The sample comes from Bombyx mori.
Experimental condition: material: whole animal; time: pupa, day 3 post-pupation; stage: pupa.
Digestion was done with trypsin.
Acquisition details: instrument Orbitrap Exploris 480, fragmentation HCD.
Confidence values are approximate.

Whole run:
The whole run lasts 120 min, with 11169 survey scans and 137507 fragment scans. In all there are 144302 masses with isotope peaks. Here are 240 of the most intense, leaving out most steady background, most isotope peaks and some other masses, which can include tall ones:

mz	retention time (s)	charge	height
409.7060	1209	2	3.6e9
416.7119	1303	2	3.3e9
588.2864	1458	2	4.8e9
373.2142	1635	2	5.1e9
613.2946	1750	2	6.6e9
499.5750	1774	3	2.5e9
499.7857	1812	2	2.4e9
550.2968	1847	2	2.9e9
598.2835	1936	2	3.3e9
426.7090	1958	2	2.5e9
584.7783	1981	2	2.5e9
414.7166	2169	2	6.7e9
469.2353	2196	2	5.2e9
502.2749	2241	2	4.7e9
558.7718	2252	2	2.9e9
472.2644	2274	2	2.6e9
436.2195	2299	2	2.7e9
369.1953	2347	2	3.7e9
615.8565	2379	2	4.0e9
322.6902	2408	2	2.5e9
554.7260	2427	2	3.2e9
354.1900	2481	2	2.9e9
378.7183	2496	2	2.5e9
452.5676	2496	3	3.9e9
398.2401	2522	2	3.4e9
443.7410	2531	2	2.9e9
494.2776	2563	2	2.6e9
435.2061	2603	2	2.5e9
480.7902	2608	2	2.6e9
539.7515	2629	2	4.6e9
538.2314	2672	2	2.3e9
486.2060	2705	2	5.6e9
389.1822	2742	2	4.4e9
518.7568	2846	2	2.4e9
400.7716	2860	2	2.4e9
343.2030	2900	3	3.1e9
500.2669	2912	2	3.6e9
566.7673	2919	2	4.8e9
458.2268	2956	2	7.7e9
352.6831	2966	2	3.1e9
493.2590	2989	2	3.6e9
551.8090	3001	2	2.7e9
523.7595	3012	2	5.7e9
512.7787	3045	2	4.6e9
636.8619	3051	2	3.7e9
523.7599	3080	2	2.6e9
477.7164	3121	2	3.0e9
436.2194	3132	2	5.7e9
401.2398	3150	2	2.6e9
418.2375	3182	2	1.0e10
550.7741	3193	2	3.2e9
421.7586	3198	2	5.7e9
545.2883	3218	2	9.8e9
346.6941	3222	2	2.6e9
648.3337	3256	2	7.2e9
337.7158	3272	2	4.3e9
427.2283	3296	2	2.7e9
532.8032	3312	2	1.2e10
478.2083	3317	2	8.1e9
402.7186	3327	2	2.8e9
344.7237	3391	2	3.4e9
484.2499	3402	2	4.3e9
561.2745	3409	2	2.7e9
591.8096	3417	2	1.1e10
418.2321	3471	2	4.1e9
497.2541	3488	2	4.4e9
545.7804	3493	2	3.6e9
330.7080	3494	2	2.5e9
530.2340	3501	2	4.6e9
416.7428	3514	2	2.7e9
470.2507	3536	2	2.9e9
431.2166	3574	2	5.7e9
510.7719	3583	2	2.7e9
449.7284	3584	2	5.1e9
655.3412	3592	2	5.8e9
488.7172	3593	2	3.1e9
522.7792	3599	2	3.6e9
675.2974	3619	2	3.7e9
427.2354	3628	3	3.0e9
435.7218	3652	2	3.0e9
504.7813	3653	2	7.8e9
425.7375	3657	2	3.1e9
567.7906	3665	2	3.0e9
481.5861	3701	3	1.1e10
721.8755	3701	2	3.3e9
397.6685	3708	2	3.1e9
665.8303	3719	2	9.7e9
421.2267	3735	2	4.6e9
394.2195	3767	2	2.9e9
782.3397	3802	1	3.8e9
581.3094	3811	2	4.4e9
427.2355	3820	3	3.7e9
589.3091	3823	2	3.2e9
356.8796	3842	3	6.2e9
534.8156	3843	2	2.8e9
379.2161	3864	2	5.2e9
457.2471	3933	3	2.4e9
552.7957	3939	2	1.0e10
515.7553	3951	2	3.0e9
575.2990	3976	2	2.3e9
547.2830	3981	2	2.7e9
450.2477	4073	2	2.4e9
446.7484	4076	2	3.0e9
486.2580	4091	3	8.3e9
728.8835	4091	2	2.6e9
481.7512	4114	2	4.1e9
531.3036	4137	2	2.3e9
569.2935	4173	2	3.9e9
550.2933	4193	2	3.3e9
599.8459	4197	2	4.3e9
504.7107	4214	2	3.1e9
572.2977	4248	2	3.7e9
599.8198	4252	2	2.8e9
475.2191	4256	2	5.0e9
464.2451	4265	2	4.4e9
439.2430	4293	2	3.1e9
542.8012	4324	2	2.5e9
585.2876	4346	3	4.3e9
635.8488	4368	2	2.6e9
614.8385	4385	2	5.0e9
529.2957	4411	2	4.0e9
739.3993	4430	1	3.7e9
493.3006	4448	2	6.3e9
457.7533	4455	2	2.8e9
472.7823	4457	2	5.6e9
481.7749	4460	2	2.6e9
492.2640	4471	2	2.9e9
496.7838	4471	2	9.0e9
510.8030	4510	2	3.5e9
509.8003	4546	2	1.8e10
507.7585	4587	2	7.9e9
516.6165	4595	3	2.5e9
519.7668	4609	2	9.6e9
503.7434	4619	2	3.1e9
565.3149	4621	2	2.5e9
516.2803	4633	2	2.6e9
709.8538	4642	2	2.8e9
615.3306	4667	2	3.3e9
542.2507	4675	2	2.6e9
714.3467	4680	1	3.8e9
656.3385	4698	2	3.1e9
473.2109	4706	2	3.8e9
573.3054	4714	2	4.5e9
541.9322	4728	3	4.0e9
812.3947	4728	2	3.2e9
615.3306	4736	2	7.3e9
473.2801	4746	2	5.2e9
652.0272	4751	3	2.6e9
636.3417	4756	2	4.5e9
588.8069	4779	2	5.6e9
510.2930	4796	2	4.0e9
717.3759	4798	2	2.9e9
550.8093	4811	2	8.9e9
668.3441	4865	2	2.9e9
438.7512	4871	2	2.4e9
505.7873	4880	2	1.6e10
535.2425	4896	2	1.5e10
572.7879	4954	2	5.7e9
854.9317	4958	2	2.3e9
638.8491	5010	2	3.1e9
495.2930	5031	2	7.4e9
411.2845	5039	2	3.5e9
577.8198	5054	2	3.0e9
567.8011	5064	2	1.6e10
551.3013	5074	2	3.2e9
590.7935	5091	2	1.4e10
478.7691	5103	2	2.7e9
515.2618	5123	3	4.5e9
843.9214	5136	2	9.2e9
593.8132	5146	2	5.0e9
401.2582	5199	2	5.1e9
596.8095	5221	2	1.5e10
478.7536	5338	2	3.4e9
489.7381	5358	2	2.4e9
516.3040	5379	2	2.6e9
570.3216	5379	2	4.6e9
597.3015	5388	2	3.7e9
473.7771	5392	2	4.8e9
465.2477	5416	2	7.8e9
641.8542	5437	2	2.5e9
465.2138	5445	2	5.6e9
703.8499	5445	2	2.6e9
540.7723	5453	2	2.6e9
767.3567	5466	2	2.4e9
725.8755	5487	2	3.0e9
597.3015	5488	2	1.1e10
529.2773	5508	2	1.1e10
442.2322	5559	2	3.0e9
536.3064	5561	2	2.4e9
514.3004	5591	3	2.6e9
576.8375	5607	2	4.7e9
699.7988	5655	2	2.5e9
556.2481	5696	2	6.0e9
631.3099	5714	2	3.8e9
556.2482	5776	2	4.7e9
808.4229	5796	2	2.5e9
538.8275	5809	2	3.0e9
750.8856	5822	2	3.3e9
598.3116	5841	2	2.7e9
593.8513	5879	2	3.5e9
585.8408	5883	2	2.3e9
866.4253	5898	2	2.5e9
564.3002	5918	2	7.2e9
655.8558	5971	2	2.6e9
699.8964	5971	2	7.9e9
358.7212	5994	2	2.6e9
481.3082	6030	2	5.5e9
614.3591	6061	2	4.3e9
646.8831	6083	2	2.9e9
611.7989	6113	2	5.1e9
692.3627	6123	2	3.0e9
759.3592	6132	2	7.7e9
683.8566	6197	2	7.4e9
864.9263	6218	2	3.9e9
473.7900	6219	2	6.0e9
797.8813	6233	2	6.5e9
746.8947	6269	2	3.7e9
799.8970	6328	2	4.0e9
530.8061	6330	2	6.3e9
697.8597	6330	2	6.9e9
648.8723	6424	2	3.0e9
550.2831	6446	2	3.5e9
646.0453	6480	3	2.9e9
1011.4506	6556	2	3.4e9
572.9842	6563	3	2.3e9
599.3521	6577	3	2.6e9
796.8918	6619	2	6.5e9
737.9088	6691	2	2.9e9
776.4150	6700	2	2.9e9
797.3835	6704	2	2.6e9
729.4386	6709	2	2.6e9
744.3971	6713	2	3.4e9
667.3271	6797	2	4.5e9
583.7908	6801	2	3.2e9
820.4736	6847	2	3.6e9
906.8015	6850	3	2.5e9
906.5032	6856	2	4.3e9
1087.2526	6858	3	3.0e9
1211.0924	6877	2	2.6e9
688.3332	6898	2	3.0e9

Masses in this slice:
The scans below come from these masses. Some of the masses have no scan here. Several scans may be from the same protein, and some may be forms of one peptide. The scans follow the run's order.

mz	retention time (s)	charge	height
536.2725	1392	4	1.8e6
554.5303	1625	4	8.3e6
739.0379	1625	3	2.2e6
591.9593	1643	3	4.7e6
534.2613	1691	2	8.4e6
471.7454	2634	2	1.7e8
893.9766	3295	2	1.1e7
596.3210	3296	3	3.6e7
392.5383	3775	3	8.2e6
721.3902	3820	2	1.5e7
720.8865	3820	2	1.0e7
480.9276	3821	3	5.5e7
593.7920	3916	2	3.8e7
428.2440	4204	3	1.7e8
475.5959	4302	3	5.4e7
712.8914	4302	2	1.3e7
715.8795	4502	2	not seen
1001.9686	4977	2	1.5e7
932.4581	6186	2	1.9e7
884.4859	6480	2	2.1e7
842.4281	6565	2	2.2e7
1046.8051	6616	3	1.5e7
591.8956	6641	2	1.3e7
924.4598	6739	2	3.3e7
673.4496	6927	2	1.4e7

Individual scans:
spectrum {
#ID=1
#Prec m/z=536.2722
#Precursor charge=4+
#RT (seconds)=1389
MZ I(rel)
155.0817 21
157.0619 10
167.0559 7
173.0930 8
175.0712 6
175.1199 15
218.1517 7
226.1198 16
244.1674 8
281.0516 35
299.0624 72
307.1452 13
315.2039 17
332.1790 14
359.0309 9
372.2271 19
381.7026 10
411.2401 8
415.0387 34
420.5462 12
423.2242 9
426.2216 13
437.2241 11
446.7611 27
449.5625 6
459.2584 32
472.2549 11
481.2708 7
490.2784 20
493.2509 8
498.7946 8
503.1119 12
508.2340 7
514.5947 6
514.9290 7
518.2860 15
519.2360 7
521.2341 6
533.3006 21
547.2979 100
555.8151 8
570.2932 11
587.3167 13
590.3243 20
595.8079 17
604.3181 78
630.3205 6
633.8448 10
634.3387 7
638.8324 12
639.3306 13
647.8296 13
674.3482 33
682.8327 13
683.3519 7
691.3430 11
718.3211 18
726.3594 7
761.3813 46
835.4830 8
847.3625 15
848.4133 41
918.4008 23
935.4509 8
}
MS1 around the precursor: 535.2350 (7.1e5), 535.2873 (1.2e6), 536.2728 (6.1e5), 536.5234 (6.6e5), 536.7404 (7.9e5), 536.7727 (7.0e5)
Best hit: RPNRPSIASNNSSSSQSGPAK
Est. probability: 99%
Runners-up: none
Matched peaks:
155.0817 internal GP
157.0619 internal SS-H2O
175.0712 internal SS
218.1517 y2
226.1198 internal GPA
315.2039 y3
372.2271 y4
411.2401 b7 2+
446.7611 b8 2+
459.2584 y5
481.2708 b9-H2O 2+
490.2784 b9 2+
547.2979 b10 2+
570.2932 y6-NH3
587.3167 y6
595.8079 b11-NH3 2+
604.3181 b11 2+
630.3205 y19 3+
638.8324 b12-H2O 2+
639.3306 b12-NH3 2+
647.8296 b12 2+
674.3482 y7
682.8327 b13-NH3 2+
691.3430 b13 2+
726.3594 b14-NH3 2+
761.3813 y8
848.4133 y9
918.4008 y10-NH3
935.4509 y10

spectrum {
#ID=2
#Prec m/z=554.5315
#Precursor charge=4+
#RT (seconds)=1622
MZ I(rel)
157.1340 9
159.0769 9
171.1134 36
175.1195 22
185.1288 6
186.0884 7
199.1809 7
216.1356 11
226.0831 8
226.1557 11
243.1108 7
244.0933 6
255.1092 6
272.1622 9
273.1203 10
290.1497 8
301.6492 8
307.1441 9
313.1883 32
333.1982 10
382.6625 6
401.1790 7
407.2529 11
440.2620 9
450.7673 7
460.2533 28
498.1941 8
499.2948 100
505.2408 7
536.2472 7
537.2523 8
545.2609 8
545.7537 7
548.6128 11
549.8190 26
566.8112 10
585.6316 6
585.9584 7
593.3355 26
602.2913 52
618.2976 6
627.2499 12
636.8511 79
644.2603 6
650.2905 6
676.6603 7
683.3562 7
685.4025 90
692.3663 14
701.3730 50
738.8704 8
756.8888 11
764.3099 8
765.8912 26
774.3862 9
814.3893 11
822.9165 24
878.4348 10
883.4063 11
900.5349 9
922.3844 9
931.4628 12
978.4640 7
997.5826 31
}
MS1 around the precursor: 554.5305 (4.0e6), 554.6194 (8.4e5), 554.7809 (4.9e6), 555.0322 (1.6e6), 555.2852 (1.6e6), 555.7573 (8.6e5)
Best hit: GLTGNQNEESSTPSKPKPTSR
Est. probability: 99%
Runners-up: none
Matched peaks:
159.0769 internal TG
171.1134 b2
175.1195 y1
216.1356 internal SK
226.0831 internal NE-H2O
226.1557 internal KP
243.1108 internal NQ
244.0933 internal NE
255.1092 internal TGN-H2O
272.1622 b3
273.1203 internal TGN
313.1883 internal PSK
333.1982 y9 3+
401.1790 internal TGNQ
407.2529 y7 2+
450.7673 y8 2+
460.2533 y4
499.2948 y9 2+
549.8190 y10 2+
585.9584 b17 3+
593.3355 y11 2+
636.8511 y12 2+
685.4025 y6
692.3663 y13-H2O 2+
701.3730 y13 2+
756.8888 y14-H2O 2+
765.8912 y14 2+
814.3893 b16 2+
822.9165 y15 2+
878.4348 b17 2+
900.5349 y8
997.5826 y9

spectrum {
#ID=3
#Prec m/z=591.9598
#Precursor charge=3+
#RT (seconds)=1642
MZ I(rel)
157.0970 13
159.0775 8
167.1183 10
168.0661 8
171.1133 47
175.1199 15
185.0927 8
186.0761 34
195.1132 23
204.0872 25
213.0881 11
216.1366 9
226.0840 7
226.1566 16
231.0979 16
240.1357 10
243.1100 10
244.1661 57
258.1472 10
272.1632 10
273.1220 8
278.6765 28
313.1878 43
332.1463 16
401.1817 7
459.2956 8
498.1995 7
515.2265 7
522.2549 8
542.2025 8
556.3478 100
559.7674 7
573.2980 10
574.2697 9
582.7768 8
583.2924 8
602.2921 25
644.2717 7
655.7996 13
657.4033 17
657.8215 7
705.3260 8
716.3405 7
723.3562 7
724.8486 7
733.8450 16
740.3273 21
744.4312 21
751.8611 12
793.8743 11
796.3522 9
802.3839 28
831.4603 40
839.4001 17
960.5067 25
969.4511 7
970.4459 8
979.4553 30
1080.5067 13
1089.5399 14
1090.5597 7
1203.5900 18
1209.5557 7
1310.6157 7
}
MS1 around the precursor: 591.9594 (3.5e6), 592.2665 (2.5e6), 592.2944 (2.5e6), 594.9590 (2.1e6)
Compared with scan 2, this peptide measures about 441.24 Da lighter. The peaks in common include scan 2's b2 and b3. Moved by the same mass, divided by the ion's charge: scan 2's y6 to 244.1661 (y2 here), y8 to 459.2956 (y4 here), y9 to 556.3478 (y5 here), y9 2+ to 278.6765 (y5 2+ here), y15 2+ to 602.2921 (y11 2+ here).
Best hit: GLTGNQNEESSTPSKPK
Est. probability: 99%
Runners-up: none
Matched peaks:
157.0970 internal PS-CO
159.0775 internal TG
171.1133 b2
185.0927 internal PS
216.1366 internal SK
226.1566 y2-H2O
243.1100 internal NQ
244.1661 y2
272.1632 b3
273.1220 internal TGN
278.6765 y5 2+
313.1878 internal PSK
401.1817 internal TGNQ
459.2956 y4
556.3478 y5
602.2921 y11 2+
657.4033 y6
657.8215 y12-NH3 2+
723.3562 y13 2+
744.4312 y7
751.8611 y14 2+
793.8743 y15-NH3 2+
796.3522 b8-H2O
802.3839 y15 2+
831.4603 y8
960.5067 y9
1089.5399 y10
1203.5900 y11

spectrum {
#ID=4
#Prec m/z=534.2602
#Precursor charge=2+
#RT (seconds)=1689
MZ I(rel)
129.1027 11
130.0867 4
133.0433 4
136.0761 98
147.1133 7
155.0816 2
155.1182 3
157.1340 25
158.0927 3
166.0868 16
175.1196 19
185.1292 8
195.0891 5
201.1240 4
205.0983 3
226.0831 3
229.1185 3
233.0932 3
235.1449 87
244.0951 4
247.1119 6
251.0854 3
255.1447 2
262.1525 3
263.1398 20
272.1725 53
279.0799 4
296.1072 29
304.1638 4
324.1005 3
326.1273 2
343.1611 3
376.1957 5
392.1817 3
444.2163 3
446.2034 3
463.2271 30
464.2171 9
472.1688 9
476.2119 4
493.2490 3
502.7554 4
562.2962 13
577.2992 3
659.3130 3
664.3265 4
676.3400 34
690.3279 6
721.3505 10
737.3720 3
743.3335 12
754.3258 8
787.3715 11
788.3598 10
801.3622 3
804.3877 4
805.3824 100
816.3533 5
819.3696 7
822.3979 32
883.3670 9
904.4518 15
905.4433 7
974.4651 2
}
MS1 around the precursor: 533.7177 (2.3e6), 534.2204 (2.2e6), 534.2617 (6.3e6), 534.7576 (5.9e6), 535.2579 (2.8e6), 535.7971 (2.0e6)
Best hit: YVENVSNSR
Est. probability: 99%
Runners-up: none
Matched peaks:
136.0761 Imm-Y
158.0927 y1-NH3
175.1196 y1
201.1240 internal VE-CO
226.0831 internal EN-H2O
229.1185 internal VE
235.1449 a2
244.0951 internal EN
262.1525 y2
263.1398 b2
343.1611 internal VEN
376.1957 y3
392.1817 b3
444.2163 y8-NH3 2+
446.2034 y4-NH3
463.2271 y4
562.2962 y5
659.3130 y6-NH3
676.3400 y6
787.3715 y7-H2O
788.3598 b7-H2O
805.3824 y7
904.4518 y8

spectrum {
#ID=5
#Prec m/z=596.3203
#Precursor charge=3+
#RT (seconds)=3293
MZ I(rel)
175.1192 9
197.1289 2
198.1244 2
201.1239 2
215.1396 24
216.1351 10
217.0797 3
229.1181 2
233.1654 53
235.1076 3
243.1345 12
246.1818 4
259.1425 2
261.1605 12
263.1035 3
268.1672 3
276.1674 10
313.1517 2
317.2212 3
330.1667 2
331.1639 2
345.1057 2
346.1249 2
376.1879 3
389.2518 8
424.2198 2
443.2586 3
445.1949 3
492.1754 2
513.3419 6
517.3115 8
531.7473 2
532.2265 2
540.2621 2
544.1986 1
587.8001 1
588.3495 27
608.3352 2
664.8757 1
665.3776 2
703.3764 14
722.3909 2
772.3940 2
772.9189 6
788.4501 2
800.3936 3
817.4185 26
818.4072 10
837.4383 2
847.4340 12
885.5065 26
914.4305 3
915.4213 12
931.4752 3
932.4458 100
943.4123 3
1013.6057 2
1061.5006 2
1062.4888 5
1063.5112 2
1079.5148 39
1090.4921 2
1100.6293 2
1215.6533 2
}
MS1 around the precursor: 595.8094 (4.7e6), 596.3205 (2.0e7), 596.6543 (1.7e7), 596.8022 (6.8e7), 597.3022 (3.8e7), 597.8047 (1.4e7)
Best hit: LETDLDSKPSSTPVAVK
Est. probability: 99%
Runners-up: none
Matched peaks:
215.1396 a2
243.1345 b2
246.1818 y2
317.2212 y3
443.2586 y9 2+
513.3419 y5
608.3352 y12 2+
664.8757 y13 2+
722.3909 y14 2+
772.9189 y15 2+
788.4501 y8
837.4383 y16 2+
885.5065 y9
1013.6057 y10
1100.6293 y11
1215.6533 y12

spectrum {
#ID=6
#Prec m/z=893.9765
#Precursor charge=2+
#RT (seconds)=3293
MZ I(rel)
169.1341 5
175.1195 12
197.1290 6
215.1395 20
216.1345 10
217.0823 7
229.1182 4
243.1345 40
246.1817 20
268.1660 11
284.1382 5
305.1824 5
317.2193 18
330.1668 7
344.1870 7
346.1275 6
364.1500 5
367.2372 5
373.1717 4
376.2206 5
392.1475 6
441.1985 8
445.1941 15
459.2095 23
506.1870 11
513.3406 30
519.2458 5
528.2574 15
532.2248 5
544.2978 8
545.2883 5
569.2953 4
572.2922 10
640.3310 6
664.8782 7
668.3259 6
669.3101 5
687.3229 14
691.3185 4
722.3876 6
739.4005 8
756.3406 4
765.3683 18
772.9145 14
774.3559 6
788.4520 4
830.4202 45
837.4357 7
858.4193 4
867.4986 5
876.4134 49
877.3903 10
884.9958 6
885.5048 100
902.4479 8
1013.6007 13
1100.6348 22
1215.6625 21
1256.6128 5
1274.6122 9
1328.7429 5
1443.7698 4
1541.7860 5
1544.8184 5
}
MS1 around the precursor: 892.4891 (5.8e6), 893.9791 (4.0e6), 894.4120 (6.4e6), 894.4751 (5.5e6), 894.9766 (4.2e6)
The same neutral mass as scan 5, in a different charge state and at about the same time. Recurring here: that scan's y9, y10, y11, y12, y13 2+, y14 2+, y15 2+ and y16 2+.
Best hit: LETDLDSKPSSTPVAVK
Est. probability: 99%
Runners-up: none
Matched peaks:
169.1341 internal PV-CO
197.1290 internal PV
215.1395 a2
216.1345 internal SK
217.0823 internal TD
229.1182 internal DL
243.1345 b2
246.1817 y2
268.1660 internal PVA
317.2193 y3
330.1668 internal TDL
346.1275 internal ETD
367.2372 internal PVAV
373.1717 internal PSST
441.1985 b4-H2O
445.1941 internal TDLD
459.2095 b4
513.3406 y5
544.2978 a5
569.2953 internal PSSTPV
572.2922 b5
664.8782 y13 2+
669.3101 b6-H2O
687.3229 b6
722.3876 y14 2+
756.3406 b7-H2O
772.9145 y15 2+
774.3559 b7
788.4520 y8
837.4357 y16 2+
867.4986 y9-H2O
885.5048 y9
902.4479 b8
1013.6007 y10
1100.6348 y11
1215.6625 y12
1256.6128 b12-H2O
1274.6122 b12
1328.7429 y13
1443.7698 y14
1541.7860 b15
1544.8184 y15

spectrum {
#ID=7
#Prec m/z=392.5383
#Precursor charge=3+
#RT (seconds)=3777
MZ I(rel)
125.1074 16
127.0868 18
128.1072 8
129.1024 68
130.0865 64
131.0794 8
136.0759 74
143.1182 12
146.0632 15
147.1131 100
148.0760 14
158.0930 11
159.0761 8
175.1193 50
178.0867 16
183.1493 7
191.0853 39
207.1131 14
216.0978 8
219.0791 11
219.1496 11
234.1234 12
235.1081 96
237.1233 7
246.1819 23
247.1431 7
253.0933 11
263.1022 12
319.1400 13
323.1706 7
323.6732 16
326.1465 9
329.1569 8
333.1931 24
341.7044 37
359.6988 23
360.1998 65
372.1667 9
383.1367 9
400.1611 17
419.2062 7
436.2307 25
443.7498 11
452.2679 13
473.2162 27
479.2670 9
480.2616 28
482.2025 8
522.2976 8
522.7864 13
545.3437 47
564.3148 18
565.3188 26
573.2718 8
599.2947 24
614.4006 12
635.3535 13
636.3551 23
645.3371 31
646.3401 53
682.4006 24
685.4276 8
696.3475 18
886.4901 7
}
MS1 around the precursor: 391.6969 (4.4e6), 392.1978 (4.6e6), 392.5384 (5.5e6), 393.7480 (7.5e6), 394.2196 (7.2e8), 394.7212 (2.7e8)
Best hit: MSAGFHGLLSR
Est. probability: 99%
Runners-up: none
Matched peaks:
158.0930 y1-NH3
175.1193 y1
191.0853 a2
219.0791 b2
333.1931 y6-NH3 2+
341.7044 y6 2+
443.7498 y8 2+
479.2670 y9 2+
522.7864 y10 2+
545.3437 y5
682.4006 y6
886.4901 y8

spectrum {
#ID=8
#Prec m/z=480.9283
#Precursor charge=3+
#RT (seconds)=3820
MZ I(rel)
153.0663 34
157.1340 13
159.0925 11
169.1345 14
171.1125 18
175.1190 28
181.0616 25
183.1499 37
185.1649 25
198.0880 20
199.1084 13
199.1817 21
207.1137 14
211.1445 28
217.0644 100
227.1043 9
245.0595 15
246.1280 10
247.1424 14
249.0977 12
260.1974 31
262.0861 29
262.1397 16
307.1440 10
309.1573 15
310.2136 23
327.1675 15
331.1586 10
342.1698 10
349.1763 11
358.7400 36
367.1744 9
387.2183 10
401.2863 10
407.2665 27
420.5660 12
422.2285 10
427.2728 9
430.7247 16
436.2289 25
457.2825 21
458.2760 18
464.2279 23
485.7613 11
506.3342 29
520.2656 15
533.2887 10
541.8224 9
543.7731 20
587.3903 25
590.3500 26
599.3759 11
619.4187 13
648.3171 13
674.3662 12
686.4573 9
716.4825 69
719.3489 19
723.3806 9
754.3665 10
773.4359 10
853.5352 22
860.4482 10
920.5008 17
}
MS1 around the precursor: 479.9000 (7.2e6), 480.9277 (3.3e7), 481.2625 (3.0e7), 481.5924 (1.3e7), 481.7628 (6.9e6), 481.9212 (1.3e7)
Best hit: M[+15.9949]NPTQHPIVFLK
Est. probability: 99%
Runners-up: none
Matched peaks:
198.0880 b2-CH4SO
245.0595 b2-NH3
260.1974 y2
262.0861 b2
309.1573 internal PTQ-H2O
310.2136 y5 2+
327.1675 internal PTQ
358.7400 y6 2+
367.1744 internal TQH
407.2665 y3
427.2728 y7 2+
457.2825 internal PIVF
464.2279 internal PTQH
506.3342 y4
541.8224 y9 2+
590.3500 y10 2+
619.4187 y5
674.3662 internal PTQHPI
853.5352 y7

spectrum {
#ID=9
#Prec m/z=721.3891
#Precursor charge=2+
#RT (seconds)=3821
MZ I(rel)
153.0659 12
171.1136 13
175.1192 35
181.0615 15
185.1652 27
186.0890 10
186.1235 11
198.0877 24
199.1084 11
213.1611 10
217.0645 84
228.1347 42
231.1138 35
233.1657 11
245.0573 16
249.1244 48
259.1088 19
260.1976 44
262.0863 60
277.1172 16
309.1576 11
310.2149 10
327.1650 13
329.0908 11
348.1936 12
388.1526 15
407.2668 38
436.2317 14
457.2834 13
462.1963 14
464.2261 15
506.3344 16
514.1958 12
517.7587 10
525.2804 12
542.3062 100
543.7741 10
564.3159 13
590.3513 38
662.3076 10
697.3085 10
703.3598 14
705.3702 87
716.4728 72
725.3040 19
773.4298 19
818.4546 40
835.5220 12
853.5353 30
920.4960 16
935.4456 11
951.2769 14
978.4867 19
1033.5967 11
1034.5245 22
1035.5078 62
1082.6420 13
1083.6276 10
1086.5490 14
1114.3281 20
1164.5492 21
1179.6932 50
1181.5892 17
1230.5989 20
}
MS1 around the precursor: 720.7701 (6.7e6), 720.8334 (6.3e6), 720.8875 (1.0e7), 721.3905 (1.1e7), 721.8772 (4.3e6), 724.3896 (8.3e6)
Best hit: M[+15.9949]NPTQHPIVFLK picked at isotope +1
Est. probability: 99%
Runners-up: none
Matched peaks:
198.0877 b2-CH4SO
245.0573 b2-NH3
260.1976 y2
262.0863 b2
309.1576 internal PTQ-H2O
310.2149 internal PIV
327.1650 internal PTQ
407.2668 y3
457.2834 internal PIVF
464.2261 internal PTQH
506.3344 y4
517.7587 b9 2+
590.3513 y10 2+
697.3085 a6
716.4728 y6
725.3040 b6
853.5353 y7
935.4456 b8
1034.5245 b9
1082.6420 y9
1164.5492 b10-NH3
1179.6932 y10
1181.5892 b10

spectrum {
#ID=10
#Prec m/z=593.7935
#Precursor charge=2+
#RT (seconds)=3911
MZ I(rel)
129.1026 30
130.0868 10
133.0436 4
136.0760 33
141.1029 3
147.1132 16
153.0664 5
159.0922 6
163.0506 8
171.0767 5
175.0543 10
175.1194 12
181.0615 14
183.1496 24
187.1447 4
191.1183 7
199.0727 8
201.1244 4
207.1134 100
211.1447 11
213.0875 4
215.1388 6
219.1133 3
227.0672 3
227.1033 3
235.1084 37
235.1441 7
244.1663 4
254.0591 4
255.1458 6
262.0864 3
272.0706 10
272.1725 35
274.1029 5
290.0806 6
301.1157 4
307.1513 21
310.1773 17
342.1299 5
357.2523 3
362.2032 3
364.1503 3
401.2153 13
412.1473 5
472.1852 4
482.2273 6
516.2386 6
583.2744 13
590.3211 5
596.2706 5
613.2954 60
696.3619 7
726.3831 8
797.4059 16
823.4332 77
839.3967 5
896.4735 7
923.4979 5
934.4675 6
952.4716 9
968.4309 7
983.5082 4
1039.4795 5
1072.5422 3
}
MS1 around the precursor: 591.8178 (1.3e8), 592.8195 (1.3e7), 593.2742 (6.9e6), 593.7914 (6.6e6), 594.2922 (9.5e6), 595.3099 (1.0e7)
Best hit: SFEPLPDEPR
Est. probability: 99%
Runners-up: none
Matched peaks:
175.1194 y1
183.1496 internal PL-CO
207.1134 a2
211.1447 internal PL
213.0875 internal PD
227.1033 internal EP
235.1084 b2
255.1458 y2-NH3
272.1725 y2
307.1513 y5 2+
342.1299 internal PDE
364.1503 b3
401.2153 y3
516.2386 y4
596.2706 y5-NH3
613.2954 y5
726.3831 y6
823.4332 y7
934.4675 y8-H2O
952.4716 y8

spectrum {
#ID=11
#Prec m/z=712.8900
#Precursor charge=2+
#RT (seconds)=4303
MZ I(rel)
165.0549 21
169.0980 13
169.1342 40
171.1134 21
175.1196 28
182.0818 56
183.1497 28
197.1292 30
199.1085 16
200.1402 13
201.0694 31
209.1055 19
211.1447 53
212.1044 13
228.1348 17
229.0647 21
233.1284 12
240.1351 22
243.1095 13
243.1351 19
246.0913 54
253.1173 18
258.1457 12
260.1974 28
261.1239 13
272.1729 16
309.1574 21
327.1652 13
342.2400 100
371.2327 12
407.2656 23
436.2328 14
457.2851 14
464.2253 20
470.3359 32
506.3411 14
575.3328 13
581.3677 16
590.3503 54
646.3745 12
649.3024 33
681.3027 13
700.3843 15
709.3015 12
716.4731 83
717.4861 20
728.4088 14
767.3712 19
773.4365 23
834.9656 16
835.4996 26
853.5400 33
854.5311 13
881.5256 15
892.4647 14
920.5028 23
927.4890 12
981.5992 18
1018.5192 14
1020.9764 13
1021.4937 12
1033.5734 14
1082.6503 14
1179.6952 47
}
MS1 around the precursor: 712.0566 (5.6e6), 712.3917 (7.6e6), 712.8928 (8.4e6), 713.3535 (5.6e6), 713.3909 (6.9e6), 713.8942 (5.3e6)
Against scan 8, this peptide measures about 16.00 Da lighter. Recurring here: scan 8's y2, y3, y4, y7 and y10 2+. Moved by the same mass: scan 8's b2 to 246.0913.
Best hit: MNPTQHPIVFLK
Est. probability: 99%
Runners-up: none
Matched peaks:
229.0647 b2-NH3
246.0913 b2
260.1974 y2
309.1574 internal PTQ-H2O
327.1652 internal PTQ
407.2656 y3
457.2851 internal PIVF
464.2253 internal PTQH
506.3411 y4
590.3503 y10 2+
709.3015 b6
716.4731 y6
853.5400 y7
981.5992 y8
1018.5192 b9
1082.6503 y9
1179.6952 y10

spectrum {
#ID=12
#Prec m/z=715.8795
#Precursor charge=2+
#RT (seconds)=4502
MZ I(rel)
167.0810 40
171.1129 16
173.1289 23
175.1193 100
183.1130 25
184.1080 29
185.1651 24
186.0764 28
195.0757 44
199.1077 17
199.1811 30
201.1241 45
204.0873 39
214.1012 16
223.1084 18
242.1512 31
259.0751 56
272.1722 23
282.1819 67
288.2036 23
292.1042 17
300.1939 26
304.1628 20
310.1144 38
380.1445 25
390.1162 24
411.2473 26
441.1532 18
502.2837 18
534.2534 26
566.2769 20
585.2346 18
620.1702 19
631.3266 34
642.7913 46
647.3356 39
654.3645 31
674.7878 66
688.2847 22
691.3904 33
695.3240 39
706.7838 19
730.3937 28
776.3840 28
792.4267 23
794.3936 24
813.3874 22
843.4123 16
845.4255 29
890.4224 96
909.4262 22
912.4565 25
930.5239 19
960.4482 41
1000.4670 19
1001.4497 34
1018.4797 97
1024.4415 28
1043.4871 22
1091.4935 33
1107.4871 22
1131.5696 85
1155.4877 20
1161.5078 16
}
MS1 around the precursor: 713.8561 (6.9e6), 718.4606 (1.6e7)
Best hit: LSVLQNELTEER
Est. probability: 99%
Runners-up: none
Matched peaks:
173.1289 a2
175.1193 y1
183.1130 b2-H2O
201.1241 b2
282.1819 b3-H2O
300.1939 b3
304.1628 y2
534.2534 y4
647.3356 y5
776.3840 y6
890.4224 y7
1000.4670 y8-H2O
1001.4497 y8-NH3
1018.4797 y8
1131.5696 y9
Probably co-isolated: QM[+15.9949]MDDVEM[+15.9949]MIR, 2+, precursor 715.79. Ions: y2 288.2036, y4 566.2769, y5 695.3240, y6 794.3936, y8 1024.4415, y9 1155.4877

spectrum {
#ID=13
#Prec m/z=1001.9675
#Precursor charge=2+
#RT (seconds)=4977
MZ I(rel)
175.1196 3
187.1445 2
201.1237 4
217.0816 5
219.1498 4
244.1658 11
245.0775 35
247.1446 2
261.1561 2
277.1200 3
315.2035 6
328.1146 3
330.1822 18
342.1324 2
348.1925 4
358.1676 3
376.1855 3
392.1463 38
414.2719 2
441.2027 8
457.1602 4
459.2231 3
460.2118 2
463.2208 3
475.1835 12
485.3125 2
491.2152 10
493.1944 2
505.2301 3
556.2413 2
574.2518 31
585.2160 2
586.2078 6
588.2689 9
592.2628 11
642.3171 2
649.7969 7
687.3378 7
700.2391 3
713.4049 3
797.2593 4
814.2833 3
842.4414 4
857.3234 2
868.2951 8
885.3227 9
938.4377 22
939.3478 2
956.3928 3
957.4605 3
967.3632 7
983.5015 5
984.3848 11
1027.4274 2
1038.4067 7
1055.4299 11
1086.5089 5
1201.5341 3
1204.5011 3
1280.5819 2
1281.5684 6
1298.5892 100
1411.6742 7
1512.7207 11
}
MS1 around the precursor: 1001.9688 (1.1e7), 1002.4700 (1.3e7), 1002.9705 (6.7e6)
Best hit: DEFVTIPDEDENNAVAPK
Est. probability: 99%
Runners-up: none
Matched peaks:
201.1237 internal VT
217.0816 a2
219.1498 internal FV-CO
244.1658 y2
245.0775 b2
247.1446 internal FV
277.1200 internal EF
315.2035 y3
330.1822 internal FVT-H2O
342.1324 internal PDE
348.1925 internal FVT
376.1855 internal EFV
392.1463 b3
414.2719 y4
457.1602 internal PDED
463.2208 a4
485.3125 y5
491.2152 b4
574.2518 b5-H2O
592.2628 b5
649.7969 y12 2+
687.3378 b6-H2O
700.2391 internal PDEDEN
842.4414 y8
957.4605 y9
1086.5089 y10
1201.5341 y11
1280.5819 y12-H2O
1281.5684 y12-NH3
1298.5892 y12
1411.6742 y13
1512.7207 y14

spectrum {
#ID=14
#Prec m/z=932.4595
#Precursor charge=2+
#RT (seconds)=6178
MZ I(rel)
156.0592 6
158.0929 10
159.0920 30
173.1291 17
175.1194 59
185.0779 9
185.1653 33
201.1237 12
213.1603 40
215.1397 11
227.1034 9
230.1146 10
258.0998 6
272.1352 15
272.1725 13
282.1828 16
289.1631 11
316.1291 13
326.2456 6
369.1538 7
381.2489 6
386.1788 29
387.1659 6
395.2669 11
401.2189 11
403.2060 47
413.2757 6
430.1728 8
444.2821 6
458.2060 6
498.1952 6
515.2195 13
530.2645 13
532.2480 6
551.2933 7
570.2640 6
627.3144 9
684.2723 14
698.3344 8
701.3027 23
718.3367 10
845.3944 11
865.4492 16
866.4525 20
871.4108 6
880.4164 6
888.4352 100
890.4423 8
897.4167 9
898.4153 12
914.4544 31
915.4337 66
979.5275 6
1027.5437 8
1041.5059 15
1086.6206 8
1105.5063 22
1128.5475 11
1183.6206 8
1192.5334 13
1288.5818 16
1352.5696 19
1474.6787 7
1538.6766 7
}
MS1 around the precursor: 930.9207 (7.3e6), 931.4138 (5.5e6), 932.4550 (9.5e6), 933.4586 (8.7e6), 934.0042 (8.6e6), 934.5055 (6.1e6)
Best hit: LVLSVC[+57.0215]SPYFQEM[+15.9949]FK
Est. probability: 99%
Runners-up: none
Matched peaks:
185.1653 a2
213.1603 b2
326.2456 b3
395.2669 b4-H2O
413.2757 b4
570.2640 y4
845.3944 y6
1041.5059 y8-CH4SO
1105.5063 y8
1128.5475 y9-CH4SO
1192.5334 y9
1352.5696 y10
1474.6787 y12-CH4SO
1538.6766 y12

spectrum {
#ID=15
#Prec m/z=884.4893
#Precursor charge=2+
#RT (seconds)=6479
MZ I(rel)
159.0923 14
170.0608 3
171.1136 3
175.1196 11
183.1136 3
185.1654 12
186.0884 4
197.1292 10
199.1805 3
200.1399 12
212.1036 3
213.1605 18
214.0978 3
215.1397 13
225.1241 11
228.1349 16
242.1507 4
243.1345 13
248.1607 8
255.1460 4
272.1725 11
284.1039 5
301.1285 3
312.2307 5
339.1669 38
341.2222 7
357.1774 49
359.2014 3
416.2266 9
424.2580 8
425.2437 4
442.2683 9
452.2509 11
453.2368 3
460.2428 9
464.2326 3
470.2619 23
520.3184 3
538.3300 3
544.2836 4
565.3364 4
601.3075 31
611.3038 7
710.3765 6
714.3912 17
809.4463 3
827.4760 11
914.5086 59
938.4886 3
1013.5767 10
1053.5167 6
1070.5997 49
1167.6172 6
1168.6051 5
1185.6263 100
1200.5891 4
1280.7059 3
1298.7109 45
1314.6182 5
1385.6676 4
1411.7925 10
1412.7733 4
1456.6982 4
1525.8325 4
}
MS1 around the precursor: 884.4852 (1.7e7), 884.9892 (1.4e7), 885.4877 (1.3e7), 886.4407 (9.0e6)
Best hit: ELNLIDGVSLIGQGSPR
Est. probability: 99%
Runners-up: none
Matched peaks:
171.1136 internal IG
175.1196 y1
186.0884 internal GQ
200.1399 internal LN-CO
215.1397 a2
225.1241 b2-H2O
228.1349 internal LN
243.1345 b2
255.1460 y2-NH3
272.1725 y2
339.1669 b3-H2O
341.2222 internal LNL
357.1774 b3
359.2014 y3
416.2266 y4
442.2683 a4
452.2509 b4-H2O
453.2368 b4-NH3
470.2619 b4
544.2836 y5
565.3364 b5-H2O
601.3075 y6
714.3912 y7
827.4760 y8
914.5086 y9
1013.5767 y10
1070.5997 y11
1167.6172 y12-H2O
1168.6051 y12-NH3
1185.6263 y12
1280.7059 y13-H2O
1298.7109 y13
1411.7925 y14
1525.8325 y15
Probably co-isolated: VLVAANFDEVVFDTTK, 2+, precursor 884.46. Ions: b2 213.1605, y2 248.1607, b3 312.2307, y4 464.2326, y5 611.3038, y6 710.3765, y7 809.4463, y8 938.4886, y9 1053.5167, y10 1200.5891, y11 1314.6182, y12 1385.6676, y13 1456.6982

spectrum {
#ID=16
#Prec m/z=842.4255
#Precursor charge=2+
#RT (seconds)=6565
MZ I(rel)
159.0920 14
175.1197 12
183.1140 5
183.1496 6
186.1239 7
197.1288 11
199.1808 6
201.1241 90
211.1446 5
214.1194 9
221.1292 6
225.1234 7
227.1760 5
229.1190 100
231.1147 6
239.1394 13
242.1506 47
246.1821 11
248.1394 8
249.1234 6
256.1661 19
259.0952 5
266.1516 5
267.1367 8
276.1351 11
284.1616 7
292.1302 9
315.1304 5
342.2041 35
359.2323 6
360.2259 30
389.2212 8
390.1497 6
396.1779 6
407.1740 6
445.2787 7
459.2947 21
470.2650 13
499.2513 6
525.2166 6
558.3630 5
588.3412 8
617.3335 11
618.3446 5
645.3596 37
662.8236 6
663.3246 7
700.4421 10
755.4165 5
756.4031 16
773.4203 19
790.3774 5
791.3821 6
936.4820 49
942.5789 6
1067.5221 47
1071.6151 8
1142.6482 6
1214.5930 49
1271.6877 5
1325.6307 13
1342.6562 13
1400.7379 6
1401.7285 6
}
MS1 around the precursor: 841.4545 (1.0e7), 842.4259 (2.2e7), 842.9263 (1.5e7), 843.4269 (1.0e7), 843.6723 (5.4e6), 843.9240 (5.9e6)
Best hit: DLLQFMYQGEVNVK
Est. probability: 99%
Runners-up: none
Matched peaks:
186.1239 internal VN-CO
199.1808 internal LL-CO
201.1241 a2
214.1194 internal VN
227.1760 internal LL
229.1190 b2
242.1506 internal LQ
246.1821 y2
248.1394 internal QF-CO
276.1351 internal QF
292.1302 internal YQ
315.1304 internal QGE
342.2041 b3
360.2259 y3
389.2212 internal LQF
407.1740 internal QFM
459.2947 y4
470.2650 b4
588.3412 y5
617.3335 b5
645.3596 y6
662.8236 y11-H2O 2+
663.3246 y11-H2O 2+ M+1
773.4203 y7
936.4820 y8
1067.5221 y9
1214.5930 y10
1325.6307 y11-NH3
1342.6562 y11

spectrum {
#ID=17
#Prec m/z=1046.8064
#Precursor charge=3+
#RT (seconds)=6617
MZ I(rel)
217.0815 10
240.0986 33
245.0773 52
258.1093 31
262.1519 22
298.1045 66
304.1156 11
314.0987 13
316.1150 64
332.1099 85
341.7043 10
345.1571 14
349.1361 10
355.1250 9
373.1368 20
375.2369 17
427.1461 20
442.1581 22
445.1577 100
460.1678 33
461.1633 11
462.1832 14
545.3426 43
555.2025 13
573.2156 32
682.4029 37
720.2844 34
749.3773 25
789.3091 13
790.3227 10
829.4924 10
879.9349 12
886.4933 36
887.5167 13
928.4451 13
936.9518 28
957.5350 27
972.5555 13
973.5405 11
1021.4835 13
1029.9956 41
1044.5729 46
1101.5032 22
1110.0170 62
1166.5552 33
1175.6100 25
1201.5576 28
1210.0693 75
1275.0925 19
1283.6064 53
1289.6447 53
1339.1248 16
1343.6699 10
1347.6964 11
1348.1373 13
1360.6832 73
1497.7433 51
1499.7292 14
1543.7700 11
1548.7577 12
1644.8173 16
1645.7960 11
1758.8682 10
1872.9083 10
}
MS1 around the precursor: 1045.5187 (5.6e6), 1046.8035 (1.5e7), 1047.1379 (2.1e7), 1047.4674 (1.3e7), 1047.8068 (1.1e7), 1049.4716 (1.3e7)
Compared with scan 7, the neutral mass is about 1962.80 Da heavier. Shared peaks include scan 7's y5, y6, y6 2+ and y8.
Best hit: [+42.0106]-ASDEQFSLC[+57.0215]WNNFHANMSAGFHGLLSR
Est. probability: 99%
Runners-up: none
Matched peaks:
217.0815 internal DE-CO
240.0986 internal EQ-H2O
245.0773 internal DE
258.1093 internal EQ
262.1519 y2
298.1045 b3-H2O
314.0987 internal SDE-H2O
316.1150 b3
332.1099 internal SDE
341.7043 y6 2+
355.1250 internal DEQ-H2O
373.1368 internal DEQ
375.2369 y3
427.1461 b4-H2O
445.1577 b4
460.1678 internal SDEQ
461.1633 internal C[+57.0215]WN
545.3426 y5
555.2025 b5-H2O
573.2156 b5
682.4029 y6
720.2844 b6
749.3773 y14 2+
789.3091 b7-H2O
879.9349 y16 2+
886.4933 y8
928.4451 y17-NH3 2+
936.9518 y17 2+
957.5350 y9
1021.4835 y18-NH3 2+
1029.9956 y18 2+
1044.5729 y10
1101.5032 y19-NH3 2+
1110.0170 y19 2+
1166.5552 y20 2+
1175.6100 y11
1201.5576 y21-NH3 2+
1210.0693 y21 2+
1275.0925 y22-NH3 2+
1283.6064 y22 2+
1289.6447 y12
1339.1248 y23-NH3 2+
1343.6699 y13-NH3
1360.6832 y13
1497.7433 y14
1644.8173 y15
1758.8682 y16
1872.9083 y17

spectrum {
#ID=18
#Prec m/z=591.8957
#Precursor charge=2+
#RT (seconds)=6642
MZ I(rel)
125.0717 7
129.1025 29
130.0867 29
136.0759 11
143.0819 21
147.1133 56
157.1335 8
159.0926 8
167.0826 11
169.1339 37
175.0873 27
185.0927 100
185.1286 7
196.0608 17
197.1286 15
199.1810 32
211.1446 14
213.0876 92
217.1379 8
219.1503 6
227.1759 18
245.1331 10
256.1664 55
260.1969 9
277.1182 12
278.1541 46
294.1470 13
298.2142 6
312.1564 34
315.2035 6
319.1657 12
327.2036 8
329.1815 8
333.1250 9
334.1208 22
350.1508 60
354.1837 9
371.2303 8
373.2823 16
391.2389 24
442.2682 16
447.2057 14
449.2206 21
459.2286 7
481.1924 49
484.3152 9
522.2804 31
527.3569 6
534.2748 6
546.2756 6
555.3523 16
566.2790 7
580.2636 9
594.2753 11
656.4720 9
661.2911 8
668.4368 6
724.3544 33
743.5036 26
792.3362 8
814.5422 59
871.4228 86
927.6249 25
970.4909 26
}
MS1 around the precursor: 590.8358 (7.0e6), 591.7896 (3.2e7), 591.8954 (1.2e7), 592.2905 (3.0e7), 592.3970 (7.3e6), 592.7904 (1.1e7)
Best hit: AALLASGLILLK
Est. probability: 99%
Runners-up: none
Matched peaks:
125.0717 b2-H2O
129.1025 y1-H2O
130.0867 y1-NH3
143.0819 b2
147.1133 y1
256.1664 b3
260.1969 y2
298.2142 internal ALL
329.1815 internal LASG
371.2303 internal SGLI
373.2823 y3
656.4720 y6
743.5036 y7
814.5422 y8
927.6249 y9
Probably co-isolated: DPVFWM[+15.9949]IMK, 2+, precursor 591.79. Ions: b2 213.0876, y2 278.1541, b3 312.1564, y3 391.2389, b4 459.2286, y5 724.3544, b6 792.3362, y6 871.4228, y7 970.4909

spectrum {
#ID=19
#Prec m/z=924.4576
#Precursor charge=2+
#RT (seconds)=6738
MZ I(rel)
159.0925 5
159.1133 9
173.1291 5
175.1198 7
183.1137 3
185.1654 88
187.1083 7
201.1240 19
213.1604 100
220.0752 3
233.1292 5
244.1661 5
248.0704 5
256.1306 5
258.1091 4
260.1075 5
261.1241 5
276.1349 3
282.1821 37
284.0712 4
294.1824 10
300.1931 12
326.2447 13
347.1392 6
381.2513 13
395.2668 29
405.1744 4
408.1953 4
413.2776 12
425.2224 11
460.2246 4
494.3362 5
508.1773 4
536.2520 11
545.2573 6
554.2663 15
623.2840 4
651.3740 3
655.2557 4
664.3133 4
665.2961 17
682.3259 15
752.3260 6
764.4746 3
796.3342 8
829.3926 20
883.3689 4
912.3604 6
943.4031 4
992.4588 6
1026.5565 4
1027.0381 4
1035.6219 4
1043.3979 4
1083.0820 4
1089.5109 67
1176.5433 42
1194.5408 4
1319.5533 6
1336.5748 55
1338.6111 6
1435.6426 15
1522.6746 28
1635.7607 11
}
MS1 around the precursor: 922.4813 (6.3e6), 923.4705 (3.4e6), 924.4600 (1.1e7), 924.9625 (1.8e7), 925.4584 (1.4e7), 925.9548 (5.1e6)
Compared with scan 14, this peptide measures about 16.00 Da lighter. Recurring here: that scan's b2, b3 and b4. Moved by the same mass: scan 14's y4 to 554.2663, y6 to 829.3926, y8 to 1089.5109, y9 to 1176.5433, y10 to 1336.5748.
Best hit: LVLSVC[+57.0215]SPYFQEMFK
Est. probability: 99%
Runners-up: none
Matched peaks:
159.1133 internal SV-CO
173.1291 internal LS-CO
183.1137 internal LS-H2O
185.1654 a2
187.1083 internal SV
201.1240 internal LS
213.1604 b2
220.0752 internal C[+57.0215]S-CO
233.1292 internal PY-CO
248.0704 internal C[+57.0215]S
258.1091 internal QE
260.1075 internal VC[+57.0215]
261.1241 internal PY
276.1349 internal FQ
282.1821 internal VLS-H2O
294.1824 y2
300.1931 internal VLS
326.2447 b3
347.1392 internal SVC[+57.0215]
395.2668 b4-H2O
408.1953 y3-NH3
413.2776 b4
425.2224 y3
460.2246 internal LSVC[+57.0215]
494.3362 b5-H2O
536.2520 y4-H2O
545.2573 y8 2+
554.2663 y4
664.3133 y5-H2O
665.2961 y5-NH3
682.3259 y5
796.3342 internal PYFQEM
829.3926 y6
992.4588 y7
1089.5109 y8
1176.5433 y9
1319.5533 y10-NH3
1336.5748 y10
1435.6426 y11
1522.6746 y12
1635.7607 y13

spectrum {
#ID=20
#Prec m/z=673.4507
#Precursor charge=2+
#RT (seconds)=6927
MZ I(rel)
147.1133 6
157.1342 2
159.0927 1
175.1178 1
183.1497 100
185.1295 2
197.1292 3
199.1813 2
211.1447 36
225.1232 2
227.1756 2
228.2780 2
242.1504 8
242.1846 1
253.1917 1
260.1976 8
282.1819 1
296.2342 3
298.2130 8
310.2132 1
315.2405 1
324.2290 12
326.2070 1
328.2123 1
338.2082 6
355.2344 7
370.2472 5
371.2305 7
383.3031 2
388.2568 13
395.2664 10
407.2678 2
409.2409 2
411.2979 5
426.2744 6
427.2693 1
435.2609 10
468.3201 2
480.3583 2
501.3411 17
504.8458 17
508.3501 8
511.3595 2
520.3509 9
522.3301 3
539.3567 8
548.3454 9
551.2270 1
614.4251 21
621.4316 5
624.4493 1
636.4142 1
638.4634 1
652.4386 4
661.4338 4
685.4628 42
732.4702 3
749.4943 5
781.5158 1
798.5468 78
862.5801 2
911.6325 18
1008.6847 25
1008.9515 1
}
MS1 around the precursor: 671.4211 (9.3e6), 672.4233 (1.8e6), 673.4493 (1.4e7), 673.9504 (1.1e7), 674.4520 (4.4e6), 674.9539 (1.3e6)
Best hit: [-17.0265]-QLLPILALLQLK
Est. probability: 90%
Runners-up: none
Matched peaks:
147.1133 y1
157.1342 internal LA-CO
183.1497 internal LP-CO
185.1295 internal LA
197.1292 a2
199.1813 internal LL-CO
211.1447 internal LP
225.1232 b2
227.1756 internal LL
242.1504 internal LQ
242.1846 y2-H2O
260.1976 y2
298.2130 internal ILA
310.2132 a3
324.2290 internal LLP
338.2082 b3
355.2344 internal LLQ
370.2472 y3-H2O
371.2305 y3-NH3
388.2568 y3
395.2664 internal PILA
407.2678 a4
411.2979 internal ILAL
426.2744 internal ALLQ
435.2609 b4
468.3201 internal LLQL
501.3411 y4
504.8458 y9 2+
508.3501 internal PILAL
520.3509 a5
548.3454 b5
614.4251 y5
621.4316 internal PILALL
661.4338 b6
685.4628 y6
732.4702 b7
781.5158 y7-NH3
798.5468 y7
911.6325 y8
1008.6847 y9

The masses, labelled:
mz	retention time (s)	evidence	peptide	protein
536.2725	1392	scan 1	RPNRPSIASNNSSSSQSGPAK	Modifier of mdg4 (A0A8R2QVR3)
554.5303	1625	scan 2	GLTGNQNEESSTPSKPKPTSR	Modifier of mdg4 (A0A8R2QVR3)
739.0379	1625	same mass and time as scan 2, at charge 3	GLTGNQNEESSTPSKPKPTSR	Modifier of mdg4 (A0A8R2QVR3)
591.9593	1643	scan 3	GLTGNQNEESSTPSKPK	Modifier of mdg4 (A0A8R2QVR3)
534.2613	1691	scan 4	YVENVSNSR	Osiris 9 (A0A8R1WJD0)
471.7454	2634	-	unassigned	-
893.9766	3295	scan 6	LETDLDSKPSSTPVAVK	Modifier of mdg4 (A0A8R2QVR3)
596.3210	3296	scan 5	LETDLDSKPSSTPVAVK	Modifier of mdg4 (A0A8R2QVR3)
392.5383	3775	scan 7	MSAGFHGLLSR	Modifier of mdg4 (A0A8R2QVR3)
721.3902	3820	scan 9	M[+15.9949]NPTQHPIVFLK picked at isotope +1	Modifier of mdg4 (A0A8R2QVR3)
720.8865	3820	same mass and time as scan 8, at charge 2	M[+15.9949]NPTQHPIVFLK	Modifier of mdg4 (A0A8R2QVR3)
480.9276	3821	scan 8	M[+15.9949]NPTQHPIVFLK	Modifier of mdg4 (A0A8R2QVR3)
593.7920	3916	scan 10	SFEPLPDEPR	Osiris 9 (A0A8R1WJD0)
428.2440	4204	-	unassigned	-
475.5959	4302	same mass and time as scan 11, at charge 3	MNPTQHPIVFLK	Modifier of mdg4 (A0A8R2QVR3)
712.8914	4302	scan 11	MNPTQHPIVFLK	Modifier of mdg4 (A0A8R2QVR3)
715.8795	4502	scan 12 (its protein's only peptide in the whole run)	LSVLQNELTEER	BRCA1-associated protein (A0A8R2M1L8) (rests on one peptide)
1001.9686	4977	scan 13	DEFVTIPDEDENNAVAPK	Modifier of mdg4 (A0A8R2QVR3)
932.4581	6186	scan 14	LVLSVC[+57.0215]SPYFQEM[+15.9949]FK	Modifier of mdg4 (A0A8R2QVR3)
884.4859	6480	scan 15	ELNLIDGVSLIGQGSPR	Osiris 9 (A0A8R1WJD0)
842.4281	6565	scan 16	DLLQFMYQGEVNVK	Modifier of mdg4 (A0A8R2QVR3)
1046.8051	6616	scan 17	[+42.0106]-ASDEQFSLC[+57.0215]WNNFHANMSAGFHGLLSR	Modifier of mdg4 (A0A8R2QVR3)
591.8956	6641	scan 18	AALLASGLILLK	Osiris 9 (A0A8R1WJD0)
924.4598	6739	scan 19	LVLSVC[+57.0215]SPYFQEMFK	Modifier of mdg4 (A0A8R2QVR3)
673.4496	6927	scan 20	[-17.0265]-QLLPILALLQLK	Osiris 9 (A0A8R1WJD0)

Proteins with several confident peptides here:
- Scans 1, 2, 3, 5, 6, 7, 8, 9, 11, 13, 14, 16, 17 and 19: 10 peptides of Modifier of mdg4 (100127127, A0A8R2QVR3). These scans cover residues 2-28, 48-74, 83-96, 114-134, 150-187 and 204-221 of its 700 residues.
- Scans 4, 10, 15, 18 and 20: 5 peptides of Osiris 9 (101740726, A0A8R1WJD0). These scans cover residues 48-73, 77-86, 137-148 and 173-184 of its 239 residues.